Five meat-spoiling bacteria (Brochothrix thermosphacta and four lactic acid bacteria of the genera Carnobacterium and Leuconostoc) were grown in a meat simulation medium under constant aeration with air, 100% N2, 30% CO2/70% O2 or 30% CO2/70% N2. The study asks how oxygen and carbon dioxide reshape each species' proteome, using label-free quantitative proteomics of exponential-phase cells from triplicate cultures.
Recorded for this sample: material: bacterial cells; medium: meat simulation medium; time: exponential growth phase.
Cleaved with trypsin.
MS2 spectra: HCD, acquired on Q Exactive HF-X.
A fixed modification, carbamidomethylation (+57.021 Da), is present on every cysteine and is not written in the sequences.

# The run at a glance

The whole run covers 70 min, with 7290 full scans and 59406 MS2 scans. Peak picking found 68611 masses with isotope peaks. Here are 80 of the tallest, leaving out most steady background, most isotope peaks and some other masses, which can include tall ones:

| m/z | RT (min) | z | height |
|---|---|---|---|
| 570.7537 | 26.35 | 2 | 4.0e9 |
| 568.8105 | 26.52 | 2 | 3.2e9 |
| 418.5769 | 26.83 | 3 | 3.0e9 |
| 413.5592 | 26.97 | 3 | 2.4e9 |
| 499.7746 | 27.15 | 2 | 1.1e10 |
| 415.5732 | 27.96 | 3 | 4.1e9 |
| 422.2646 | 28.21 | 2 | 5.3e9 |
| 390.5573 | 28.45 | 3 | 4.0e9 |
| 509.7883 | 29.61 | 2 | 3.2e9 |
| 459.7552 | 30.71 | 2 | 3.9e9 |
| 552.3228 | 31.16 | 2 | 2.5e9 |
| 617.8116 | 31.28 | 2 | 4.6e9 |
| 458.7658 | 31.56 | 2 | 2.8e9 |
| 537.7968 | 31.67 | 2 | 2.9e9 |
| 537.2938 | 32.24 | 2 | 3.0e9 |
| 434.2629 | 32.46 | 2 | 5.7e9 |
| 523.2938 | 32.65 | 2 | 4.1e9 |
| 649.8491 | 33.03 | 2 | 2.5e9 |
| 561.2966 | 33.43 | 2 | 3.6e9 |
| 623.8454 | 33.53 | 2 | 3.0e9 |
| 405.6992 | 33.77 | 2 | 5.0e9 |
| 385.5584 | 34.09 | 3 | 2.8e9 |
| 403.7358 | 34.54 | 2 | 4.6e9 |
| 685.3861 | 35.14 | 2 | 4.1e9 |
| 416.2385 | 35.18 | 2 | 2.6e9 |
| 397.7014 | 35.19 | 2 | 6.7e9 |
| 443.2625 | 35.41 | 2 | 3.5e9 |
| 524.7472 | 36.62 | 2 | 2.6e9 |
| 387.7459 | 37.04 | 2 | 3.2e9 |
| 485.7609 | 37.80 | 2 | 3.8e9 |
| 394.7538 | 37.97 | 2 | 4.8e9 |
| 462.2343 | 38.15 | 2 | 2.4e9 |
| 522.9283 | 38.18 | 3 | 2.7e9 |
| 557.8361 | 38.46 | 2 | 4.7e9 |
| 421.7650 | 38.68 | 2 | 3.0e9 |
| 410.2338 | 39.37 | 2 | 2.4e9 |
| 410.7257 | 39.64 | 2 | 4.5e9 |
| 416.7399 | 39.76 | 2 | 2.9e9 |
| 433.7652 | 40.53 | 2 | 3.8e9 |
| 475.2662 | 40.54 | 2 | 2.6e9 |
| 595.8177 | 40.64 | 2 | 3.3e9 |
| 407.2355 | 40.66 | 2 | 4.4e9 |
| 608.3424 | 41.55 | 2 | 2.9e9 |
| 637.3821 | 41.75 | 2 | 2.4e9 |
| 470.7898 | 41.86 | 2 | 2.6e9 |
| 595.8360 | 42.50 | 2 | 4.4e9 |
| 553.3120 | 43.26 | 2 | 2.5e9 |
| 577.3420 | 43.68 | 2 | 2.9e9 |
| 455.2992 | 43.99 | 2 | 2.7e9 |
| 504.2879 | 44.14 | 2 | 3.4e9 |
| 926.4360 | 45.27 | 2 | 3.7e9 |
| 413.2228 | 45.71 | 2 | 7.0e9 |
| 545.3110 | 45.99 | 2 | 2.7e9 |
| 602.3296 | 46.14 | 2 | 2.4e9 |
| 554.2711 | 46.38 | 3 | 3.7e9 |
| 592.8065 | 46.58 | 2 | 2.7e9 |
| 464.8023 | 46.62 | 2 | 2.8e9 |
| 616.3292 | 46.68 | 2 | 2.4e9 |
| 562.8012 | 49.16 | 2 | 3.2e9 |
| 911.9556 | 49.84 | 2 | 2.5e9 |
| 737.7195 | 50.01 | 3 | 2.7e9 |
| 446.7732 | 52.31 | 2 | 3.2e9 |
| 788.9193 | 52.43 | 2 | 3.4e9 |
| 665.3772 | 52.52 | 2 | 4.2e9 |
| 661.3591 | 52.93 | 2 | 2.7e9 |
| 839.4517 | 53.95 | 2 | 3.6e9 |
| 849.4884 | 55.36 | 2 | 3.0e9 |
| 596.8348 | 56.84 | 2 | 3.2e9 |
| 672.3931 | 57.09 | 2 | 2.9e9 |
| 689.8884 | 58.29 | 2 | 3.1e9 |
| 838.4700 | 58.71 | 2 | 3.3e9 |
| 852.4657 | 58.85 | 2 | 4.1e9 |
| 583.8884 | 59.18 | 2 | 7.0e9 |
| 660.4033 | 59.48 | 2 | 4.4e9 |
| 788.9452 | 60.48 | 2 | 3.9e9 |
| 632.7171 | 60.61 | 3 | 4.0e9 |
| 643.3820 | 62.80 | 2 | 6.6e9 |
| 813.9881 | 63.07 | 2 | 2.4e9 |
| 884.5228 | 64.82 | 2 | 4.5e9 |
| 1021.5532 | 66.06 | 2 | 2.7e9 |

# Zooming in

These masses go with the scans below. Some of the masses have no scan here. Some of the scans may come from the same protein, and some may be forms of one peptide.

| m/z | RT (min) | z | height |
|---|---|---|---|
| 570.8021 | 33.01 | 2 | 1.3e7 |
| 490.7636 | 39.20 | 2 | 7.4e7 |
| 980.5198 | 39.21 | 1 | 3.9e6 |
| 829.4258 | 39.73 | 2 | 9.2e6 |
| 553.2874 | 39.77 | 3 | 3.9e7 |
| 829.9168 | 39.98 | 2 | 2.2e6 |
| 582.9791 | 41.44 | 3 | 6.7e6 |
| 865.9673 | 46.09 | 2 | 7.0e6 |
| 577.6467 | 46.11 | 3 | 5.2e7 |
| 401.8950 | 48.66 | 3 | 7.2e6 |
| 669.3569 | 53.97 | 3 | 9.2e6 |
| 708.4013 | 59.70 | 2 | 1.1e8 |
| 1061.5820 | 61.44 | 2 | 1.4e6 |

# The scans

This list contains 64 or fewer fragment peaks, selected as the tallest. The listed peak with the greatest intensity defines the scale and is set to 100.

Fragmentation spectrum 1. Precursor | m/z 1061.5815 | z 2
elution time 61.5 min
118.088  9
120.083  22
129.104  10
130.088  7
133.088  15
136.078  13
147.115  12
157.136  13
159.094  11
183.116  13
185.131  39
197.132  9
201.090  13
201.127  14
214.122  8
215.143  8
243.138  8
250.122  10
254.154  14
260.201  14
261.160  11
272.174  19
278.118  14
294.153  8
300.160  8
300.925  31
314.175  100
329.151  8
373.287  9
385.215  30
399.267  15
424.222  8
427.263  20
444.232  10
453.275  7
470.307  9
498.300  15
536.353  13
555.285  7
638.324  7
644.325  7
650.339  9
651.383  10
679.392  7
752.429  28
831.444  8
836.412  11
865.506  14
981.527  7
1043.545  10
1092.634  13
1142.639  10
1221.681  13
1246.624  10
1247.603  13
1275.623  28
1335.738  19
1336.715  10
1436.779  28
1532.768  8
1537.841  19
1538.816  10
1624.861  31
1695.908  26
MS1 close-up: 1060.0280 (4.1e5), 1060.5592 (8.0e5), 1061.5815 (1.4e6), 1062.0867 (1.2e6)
First choice: LAEIASTTNENLLTDYLLK
How sure: 99%
Ion assignments: 129.104 -> y(1)-H2O+; 130.088 -> y(1)-NH3+; 136.078 -> immonium Y; 147.115 -> y(1)+; 157.136 -> a(2)+; 185.131 -> b(2)+; 197.132 -> internal-LT-H2O; 201.090 -> internal-AE; 215.143 -> internal-LT; 243.138 -> internal-EI; 260.201 -> y(2)+; 314.175 -> b(3)+; 373.287 -> y(3)+; 385.215 -> internal-AEIA; 399.267 -> a(4)+; 427.263 -> b(4)+; 470.307 -> a(5)+; 498.300 -> b(5)+; 536.353 -> y(4)+; 651.383 -> y(5)+; 752.429 -> y(6)+; 865.506 -> y(7)+; 1092.634 -> y(9)+; 1221.681 -> y(10)+; 1335.738 -> y(11)+; 1436.779 -> y(12)+; 1537.841 -> y(13)+; 1624.861 -> y(14)+; 1695.908 -> y(15)+

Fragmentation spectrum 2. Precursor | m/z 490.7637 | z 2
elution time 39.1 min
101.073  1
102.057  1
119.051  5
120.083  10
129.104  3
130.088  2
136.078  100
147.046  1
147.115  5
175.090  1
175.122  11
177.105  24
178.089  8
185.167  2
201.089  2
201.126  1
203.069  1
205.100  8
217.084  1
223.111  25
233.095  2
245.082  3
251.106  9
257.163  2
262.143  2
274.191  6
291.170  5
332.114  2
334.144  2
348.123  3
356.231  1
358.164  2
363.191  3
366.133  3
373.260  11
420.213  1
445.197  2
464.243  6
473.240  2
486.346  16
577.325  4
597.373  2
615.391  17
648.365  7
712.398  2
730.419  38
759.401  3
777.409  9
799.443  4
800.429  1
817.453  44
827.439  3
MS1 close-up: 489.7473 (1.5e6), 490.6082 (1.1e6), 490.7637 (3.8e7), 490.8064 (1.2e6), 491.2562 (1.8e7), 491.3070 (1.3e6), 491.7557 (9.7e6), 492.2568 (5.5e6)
First choice: YSDELVVR
How sure: 99%
Ion assignments: 102.057 -> immonium E; 136.078 -> immonium Y; 175.122 -> y(1)+; 203.069 -> internal-SD; 217.084 -> internal-DE-CO; 223.111 -> a(2)+; 233.095 -> b(2)-H2O+; 245.082 -> internal-DE; 251.106 -> b(2)+; 257.163 -> y(2)-NH3+; 274.191 -> y(2)+; 332.114 -> internal-SDE; 348.123 -> b(3)-H2O+; 356.231 -> y(3)-NH3+; 358.164 -> internal-DEL; 366.133 -> b(3)+; 373.260 -> y(3)+; 445.197 -> internal-SDEL; 486.346 -> y(4)+; 615.391 -> y(5)+; 730.419 -> y(6)+; 799.443 -> y(7)-H2O+; 800.429 -> y(7)-NH3+; 817.453 -> y(7)+
Likely interfering peptide: GFEALTTDK [z=2] - 147.115 -> y(1)+; 205.100 -> b(2)+; 262.143 -> y(2)+; 334.144 -> b(3)+; 363.191 -> y(3)+; 464.243 -> y(4)+; 577.325 -> y(5)+; 648.365 -> y(6)+; 777.409 -> y(7)+

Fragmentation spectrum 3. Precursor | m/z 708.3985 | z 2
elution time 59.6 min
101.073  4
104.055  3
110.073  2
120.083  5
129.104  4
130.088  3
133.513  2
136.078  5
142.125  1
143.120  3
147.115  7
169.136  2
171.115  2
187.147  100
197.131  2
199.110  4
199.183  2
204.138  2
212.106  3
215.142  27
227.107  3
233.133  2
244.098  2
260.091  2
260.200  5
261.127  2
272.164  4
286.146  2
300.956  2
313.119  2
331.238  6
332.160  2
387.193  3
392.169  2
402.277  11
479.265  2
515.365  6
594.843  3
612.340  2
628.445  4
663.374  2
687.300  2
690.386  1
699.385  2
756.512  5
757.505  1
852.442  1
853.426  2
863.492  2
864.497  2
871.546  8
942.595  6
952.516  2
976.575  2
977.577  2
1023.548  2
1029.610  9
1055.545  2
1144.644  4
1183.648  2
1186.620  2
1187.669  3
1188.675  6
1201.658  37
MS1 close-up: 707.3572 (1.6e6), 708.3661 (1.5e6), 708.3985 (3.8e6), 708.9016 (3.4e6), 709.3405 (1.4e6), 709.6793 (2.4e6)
First choice: TLGDSADQLLAALK
How sure: 99%
Ion assignments: 101.073 -> immonium Q; 129.104 -> y(1)-H2O+; 130.088 -> y(1)-NH3+; 143.120 -> internal-LG-CO; 147.115 -> y(1)+; 171.115 -> internal-LG; 187.147 -> a(2)+; 197.131 -> b(2)-H2O+; 215.142 -> b(2)+; 244.098 -> internal-DQ; 260.091 -> internal-GDS; 260.200 -> y(2)+; 272.164 -> b(3)+; 286.146 -> internal-LGD; 331.238 -> y(3)+; 387.193 -> b(4)+; 402.277 -> y(4)+; 515.365 -> y(5)+; 628.445 -> y(6)+; 756.512 -> y(7)+; 1029.610 -> y(10)+; 1144.644 -> y(11)+; 1183.648 -> y(12)-H2O+; 1201.658 -> y(12)+

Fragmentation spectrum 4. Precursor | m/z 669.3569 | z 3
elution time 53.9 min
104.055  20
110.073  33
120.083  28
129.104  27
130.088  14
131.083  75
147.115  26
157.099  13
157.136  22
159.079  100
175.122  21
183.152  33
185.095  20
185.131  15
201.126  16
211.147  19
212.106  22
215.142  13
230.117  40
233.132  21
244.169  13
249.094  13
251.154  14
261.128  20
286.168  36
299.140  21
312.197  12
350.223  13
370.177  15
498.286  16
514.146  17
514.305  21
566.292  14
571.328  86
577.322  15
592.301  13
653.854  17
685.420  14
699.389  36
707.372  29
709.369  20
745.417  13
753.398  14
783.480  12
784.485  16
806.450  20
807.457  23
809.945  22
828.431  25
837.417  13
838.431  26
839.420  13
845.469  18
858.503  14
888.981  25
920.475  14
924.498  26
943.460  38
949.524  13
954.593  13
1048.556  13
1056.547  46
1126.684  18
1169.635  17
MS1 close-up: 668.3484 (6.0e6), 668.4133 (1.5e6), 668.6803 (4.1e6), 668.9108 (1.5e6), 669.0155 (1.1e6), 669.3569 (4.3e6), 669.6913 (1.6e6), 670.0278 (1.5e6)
First choice: SAASALAQHILDEGAPAVER
How sure: 99%
Ion assignments: 110.073 -> immonium H; 131.083 -> a(2)+; 157.136 -> internal-AL-CO; 159.079 -> b(2)+; 175.122 -> y(1)+; 185.131 -> internal-AL; 212.106 -> b(3)-H2O+; 230.117 -> b(3)+; 251.154 -> internal-HI; 286.168 -> y(5)++; 299.140 -> b(4)-H2O+; 370.177 -> b(5)-H2O+; 571.328 -> y(5)+; 653.854 -> y(12)++; 699.389 -> y(7)+; 709.369 -> b(15)-H2O++; 753.398 -> y(14)++; 809.945 -> y(15)++; 828.431 -> y(8)+; 845.469 -> y(16)++; 888.981 -> y(17)++; 924.498 -> y(18)++; 943.460 -> y(9)+; 1056.547 -> y(10)+; 1169.635 -> y(11)+

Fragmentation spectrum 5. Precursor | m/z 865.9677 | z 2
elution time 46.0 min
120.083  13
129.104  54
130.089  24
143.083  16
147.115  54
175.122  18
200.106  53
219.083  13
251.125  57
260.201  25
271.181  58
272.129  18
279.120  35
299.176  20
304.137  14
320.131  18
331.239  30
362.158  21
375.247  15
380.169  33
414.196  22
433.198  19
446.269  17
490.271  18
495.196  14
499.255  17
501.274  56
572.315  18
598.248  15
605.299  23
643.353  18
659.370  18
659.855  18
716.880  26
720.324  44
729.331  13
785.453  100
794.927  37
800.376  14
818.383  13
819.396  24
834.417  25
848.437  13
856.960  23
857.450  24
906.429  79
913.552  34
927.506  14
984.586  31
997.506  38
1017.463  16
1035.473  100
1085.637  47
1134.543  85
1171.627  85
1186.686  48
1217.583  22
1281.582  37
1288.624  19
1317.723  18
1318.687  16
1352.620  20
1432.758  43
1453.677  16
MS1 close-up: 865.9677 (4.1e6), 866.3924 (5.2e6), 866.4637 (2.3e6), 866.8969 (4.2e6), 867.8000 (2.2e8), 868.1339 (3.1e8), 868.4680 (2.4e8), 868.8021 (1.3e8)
First choice: AAGVDMTTAKPIEDALK
How sure: 99%
Ion assignments: 129.104 -> y(1)-H2O+; 130.089 -> y(1)-NH3+; 143.083 -> b(2)+; 147.115 -> y(1)+; 200.106 -> b(3)+; 260.201 -> y(2)+; 271.181 -> a(4)+; 272.129 -> internal-GVD; 299.176 -> b(4)+; 331.239 -> y(3)+; 446.269 -> y(4)+; 659.370 -> y(12)++; 716.880 -> y(13)++; 729.331 -> b(8)-H2O+; 785.453 -> y(7)+; 794.927 -> y(15)++; 800.376 -> b(9)-H2O+; 818.383 -> b(9)+; 856.960 -> precursor-H2O++; 857.450 -> precursor-NH3++; 913.552 -> y(8)+; 984.586 -> y(9)+; 1085.637 -> y(10)+; 1186.686 -> y(11)+; 1317.723 -> y(12)+; 1432.758 -> y(13)+
Likely interfering peptide: MFTAM[+15.9949]VESVDDDVTR [z=2] - 175.122 -> y(1)+; 279.120 -> b(2)+; 380.169 -> b(3)+; 490.271 -> y(4)+; 598.248 -> b(5)+; 605.299 -> y(5)+; 720.324 -> y(6)+; 819.396 -> y(7)+; 906.429 -> y(8)+; 1035.473 -> y(9)+; 1134.543 -> y(10)+; 1281.582 -> y(11)+; 1352.620 -> y(12)+; 1453.677 -> y(13)+

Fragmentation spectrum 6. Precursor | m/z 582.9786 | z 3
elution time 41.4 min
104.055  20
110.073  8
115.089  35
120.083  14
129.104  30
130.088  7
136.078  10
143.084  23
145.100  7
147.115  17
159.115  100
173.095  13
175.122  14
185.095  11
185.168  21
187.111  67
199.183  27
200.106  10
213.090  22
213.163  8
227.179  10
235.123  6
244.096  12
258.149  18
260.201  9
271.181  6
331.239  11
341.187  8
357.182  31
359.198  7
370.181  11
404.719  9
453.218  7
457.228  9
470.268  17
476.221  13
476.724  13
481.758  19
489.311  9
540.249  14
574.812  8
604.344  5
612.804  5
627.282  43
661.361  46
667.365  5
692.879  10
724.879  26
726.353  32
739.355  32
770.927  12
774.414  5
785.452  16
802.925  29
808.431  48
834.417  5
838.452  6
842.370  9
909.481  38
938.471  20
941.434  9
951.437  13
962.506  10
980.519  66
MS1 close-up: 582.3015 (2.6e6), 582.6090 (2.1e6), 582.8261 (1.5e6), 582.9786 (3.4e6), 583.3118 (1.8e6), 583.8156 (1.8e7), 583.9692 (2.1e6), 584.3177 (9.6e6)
Against scan 5, this peptide measures about 15.99 Da heavier. Shared peaks include scan 5's b(2)+, b(3)+, y(1)+, y(2)+, y(3)+ and y(7)+. Moved by the same mass, divided by the ion's charge: that scan's y(12)++ to 667.365, y(13)++ to 724.879, y(15)++ to 802.925.
First choice: AAGVDM[+15.9949]TTAKPIEDALK
How sure: 99%
Ion assignments: 104.055 -> immonium M; 115.089 -> a(2)+; 129.104 -> y(1)-H2O+; 130.088 -> y(1)-NH3+; 143.084 -> b(2)+; 147.115 -> y(1)+; 200.106 -> b(3)+; 260.201 -> y(2)+; 331.239 -> y(3)+; 667.365 -> y(12)++; 692.879 -> y(13)-CH4SO++; 724.879 -> y(13)++; 770.927 -> y(15)-CH4SO++; 774.414 -> y(14)++; 785.452 -> y(7)+; 802.925 -> y(15)++; 838.452 -> y(16)++
Likely interfering peptide: SVATFGDSAALK [z=2] - 187.111 -> b(2)+; 258.149 -> b(3)+; 359.198 -> b(4)+; 489.311 -> y(5)+; 661.361 -> y(7)+; 808.431 -> y(8)+; 909.481 -> y(9)+; 980.519 -> y(10)+

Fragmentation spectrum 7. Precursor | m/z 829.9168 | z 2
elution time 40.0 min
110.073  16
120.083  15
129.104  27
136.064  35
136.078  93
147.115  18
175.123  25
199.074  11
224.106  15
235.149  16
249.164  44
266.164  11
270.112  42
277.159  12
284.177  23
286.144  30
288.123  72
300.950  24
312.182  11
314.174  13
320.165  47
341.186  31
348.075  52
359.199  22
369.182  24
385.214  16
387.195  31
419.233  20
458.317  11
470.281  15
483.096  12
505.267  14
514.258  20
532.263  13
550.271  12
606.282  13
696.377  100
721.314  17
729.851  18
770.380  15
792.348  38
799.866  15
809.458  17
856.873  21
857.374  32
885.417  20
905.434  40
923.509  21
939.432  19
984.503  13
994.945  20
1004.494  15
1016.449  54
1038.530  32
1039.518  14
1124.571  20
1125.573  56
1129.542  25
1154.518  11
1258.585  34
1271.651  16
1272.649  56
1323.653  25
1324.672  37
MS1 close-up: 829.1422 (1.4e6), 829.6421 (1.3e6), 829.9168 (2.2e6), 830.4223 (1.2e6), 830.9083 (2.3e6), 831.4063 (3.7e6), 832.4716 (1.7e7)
First choice: ESAVFSN[+0.9840]NIPESVHK
How sure: 95%
Ion assignments: 110.073 -> immonium H; 120.083 -> immonium F; 129.104 -> y(1)-H2O+; 147.115 -> y(1)+; 199.074 -> b(2)-H2O+; 266.164 -> y(2)-H2O+; 270.112 -> b(3)-H2O+; 284.177 -> y(2)+; 288.123 -> b(3)+; 359.199 -> a(4)+; 369.182 -> b(4)-H2O+; 387.195 -> b(4)+; 470.281 -> y(4)+; 550.271 -> internal-PESVH; 696.377 -> y(6)+; 809.458 -> y(7)+; 923.509 -> y(8)+; 1038.530 -> y(9)+; 1125.573 -> y(10)+; 1258.585 -> b(12)-H2O+; 1272.649 -> y(11)+

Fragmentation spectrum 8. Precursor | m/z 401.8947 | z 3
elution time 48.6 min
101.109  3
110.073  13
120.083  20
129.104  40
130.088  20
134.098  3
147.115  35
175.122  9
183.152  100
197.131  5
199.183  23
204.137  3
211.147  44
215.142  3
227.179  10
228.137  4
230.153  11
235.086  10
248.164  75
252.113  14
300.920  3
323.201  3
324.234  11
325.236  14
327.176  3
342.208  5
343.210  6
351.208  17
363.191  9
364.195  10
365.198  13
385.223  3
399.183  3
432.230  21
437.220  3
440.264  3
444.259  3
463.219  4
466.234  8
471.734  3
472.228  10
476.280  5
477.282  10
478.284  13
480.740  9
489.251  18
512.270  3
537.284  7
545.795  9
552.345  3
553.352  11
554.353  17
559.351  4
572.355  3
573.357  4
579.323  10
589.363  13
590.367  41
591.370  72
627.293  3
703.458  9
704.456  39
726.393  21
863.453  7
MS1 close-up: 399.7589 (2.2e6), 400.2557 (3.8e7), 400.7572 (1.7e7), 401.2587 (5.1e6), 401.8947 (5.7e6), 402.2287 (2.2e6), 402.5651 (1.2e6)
First choice: IINHFLDGFK
How sure: 99%
Ion assignments: 101.109 -> immonium K; 110.073 -> immonium H; 120.083 -> immonium F; 129.104 -> y(1)-H2O+; 130.088 -> y(1)-NH3+; 147.115 -> y(1)+; 199.183 -> a(2)+; 227.179 -> b(2)+; 351.208 -> y(3)+; 365.198 -> internal-INH; 399.183 -> internal-NHF; 432.230 -> y(7)++; 466.234 -> y(4)+; 478.284 -> b(4)+; 480.740 -> y(8)-NH3++; 489.251 -> y(8)++; 512.270 -> internal-INHF; 537.284 -> y(9)-NH3++; 545.795 -> y(9)++; 579.323 -> y(5)+; 726.393 -> y(6)+; 863.453 -> y(7)+

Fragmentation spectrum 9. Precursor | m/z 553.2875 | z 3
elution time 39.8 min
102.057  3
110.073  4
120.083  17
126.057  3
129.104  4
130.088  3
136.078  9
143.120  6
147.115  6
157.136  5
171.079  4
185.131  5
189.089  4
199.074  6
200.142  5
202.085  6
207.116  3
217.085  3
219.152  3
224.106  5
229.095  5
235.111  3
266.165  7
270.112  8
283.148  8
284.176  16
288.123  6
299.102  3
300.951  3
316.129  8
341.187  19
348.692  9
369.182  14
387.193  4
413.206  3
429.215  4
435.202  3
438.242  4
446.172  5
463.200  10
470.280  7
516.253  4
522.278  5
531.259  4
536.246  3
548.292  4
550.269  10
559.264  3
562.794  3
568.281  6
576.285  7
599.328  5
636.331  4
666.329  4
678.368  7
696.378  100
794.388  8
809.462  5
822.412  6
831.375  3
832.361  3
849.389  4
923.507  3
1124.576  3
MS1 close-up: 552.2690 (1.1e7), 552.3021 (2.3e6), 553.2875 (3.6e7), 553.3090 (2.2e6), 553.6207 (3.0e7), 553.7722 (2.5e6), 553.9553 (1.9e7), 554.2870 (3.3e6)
Relative to scan 7, the neutral mass is about 0.98 Da lighter. Shared peaks include that scan's b(3)+, b(4)+, y(1)+, y(2)+, y(4)+, y(6)+, y(7)+ and y(8)+. Moved by the same mass: scan 7's y(10)+ to 1124.576.
First choice: ESAVFSNNIPESVHK
How sure: 99%
Ion assignments: 102.057 -> a(1)+; 110.073 -> immonium H; 120.083 -> immonium F; 129.104 -> y(1)-H2O+; 130.088 -> y(1)-NH3+; 147.115 -> y(1)+; 189.089 -> a(2)+; 199.074 -> b(2)-H2O+; 202.085 -> internal-SN; 207.116 -> internal-FS-CO; 217.085 -> b(2)+; 229.095 -> internal-NN; 235.111 -> internal-FS; 266.165 -> y(2)-H2O+; 270.112 -> b(3)-H2O+; 284.176 -> y(2)+; 288.123 -> b(3)+; 316.129 -> internal-SNN; 348.692 -> y(6)++; 369.182 -> b(4)-H2O+; 387.193 -> b(4)+; 413.206 -> internal-PESV; 429.215 -> internal-SNNI; 463.200 -> internal-FSNN; 470.280 -> y(4)+; 516.253 -> b(5)-H2O+; 550.269 -> internal-PESVH; 562.794 -> y(10)++; 599.328 -> y(5)+; 636.331 -> y(11)++; 678.368 -> y(6)-H2O+; 696.378 -> y(6)+; 809.462 -> y(7)+; 831.375 -> b(8)-H2O+; 832.361 -> b(8)-NH3+; 849.389 -> b(8)+; 923.507 -> y(8)+; 1124.576 -> y(10)+

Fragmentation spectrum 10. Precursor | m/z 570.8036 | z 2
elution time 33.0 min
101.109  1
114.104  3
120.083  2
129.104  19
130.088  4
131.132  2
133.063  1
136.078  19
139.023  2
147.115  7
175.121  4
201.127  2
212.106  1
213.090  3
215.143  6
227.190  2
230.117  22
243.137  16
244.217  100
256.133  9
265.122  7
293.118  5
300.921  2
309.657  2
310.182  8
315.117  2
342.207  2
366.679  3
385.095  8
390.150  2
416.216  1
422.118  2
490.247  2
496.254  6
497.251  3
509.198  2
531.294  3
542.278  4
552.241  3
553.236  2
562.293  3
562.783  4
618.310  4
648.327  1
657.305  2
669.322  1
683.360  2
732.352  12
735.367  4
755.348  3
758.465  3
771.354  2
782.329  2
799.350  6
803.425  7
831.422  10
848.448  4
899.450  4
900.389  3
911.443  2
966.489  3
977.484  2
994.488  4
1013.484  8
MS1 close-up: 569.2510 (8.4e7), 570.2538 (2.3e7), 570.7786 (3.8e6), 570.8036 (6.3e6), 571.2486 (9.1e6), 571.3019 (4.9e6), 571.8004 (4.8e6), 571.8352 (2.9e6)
First choice: RDAFQNVYK
How sure: 98%
Ion assignments: 101.109 -> immonium K; 120.083 -> immonium F; 129.104 -> y(1)-H2O+; 130.088 -> y(1)-NH3+; 136.078 -> immonium Y; 147.115 -> y(1)+; 309.657 -> b(5)++; 310.182 -> y(2)+; 366.679 -> b(6)++; 416.216 -> b(7)++; 490.247 -> b(4)+; 562.293 -> precursor-NH3++; 618.310 -> b(5)+; 732.352 -> b(6)+; 803.425 -> a(7)+; 831.422 -> b(7)+; 966.489 -> y(8)-H2O+; 994.488 -> b(8)+

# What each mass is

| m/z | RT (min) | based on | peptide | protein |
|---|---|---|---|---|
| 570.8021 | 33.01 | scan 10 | RDAFQNVYK | pepF |
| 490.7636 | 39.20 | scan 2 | YSDELVVR | pepF |
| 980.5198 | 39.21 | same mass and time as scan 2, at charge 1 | YSDELVVR | pepF |
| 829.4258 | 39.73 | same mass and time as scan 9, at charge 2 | ESAVFSNNIPESVHK | pepF |
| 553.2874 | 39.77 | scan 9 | ESAVFSNNIPESVHK | pepF |
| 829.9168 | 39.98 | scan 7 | ESAVFSN[+0.9840]NIPESVHK | pepF |
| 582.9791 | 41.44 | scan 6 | AAGVDM[+15.9949]TTAKPIEDALK | pepF |
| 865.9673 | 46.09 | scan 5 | AAGVDMTTAKPIEDALK | pepF |
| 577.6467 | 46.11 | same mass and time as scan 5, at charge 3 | AAGVDMTTAKPIEDALK | pepF |
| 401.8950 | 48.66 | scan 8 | IINHFLDGFK | pepF |
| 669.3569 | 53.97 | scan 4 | SAASALAQHILDEGAPAVER | pepF |
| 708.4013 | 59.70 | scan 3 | TLGDSADQLLAALK | pepF |
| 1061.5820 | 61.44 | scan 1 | LAEIASTTNENLLTDYLLK | pepF |

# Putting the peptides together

- Scans 1, 2, 3, 4, 5, 6, 7, 8, 9 and 10: 8 peptides of Oligopeptidase F (pepF, A0A1D2KUE0). These scans cover residues 49-70, 215-223, 257-271, 417-435, 446-455, 532-551 and 570-586 of its 602 residues.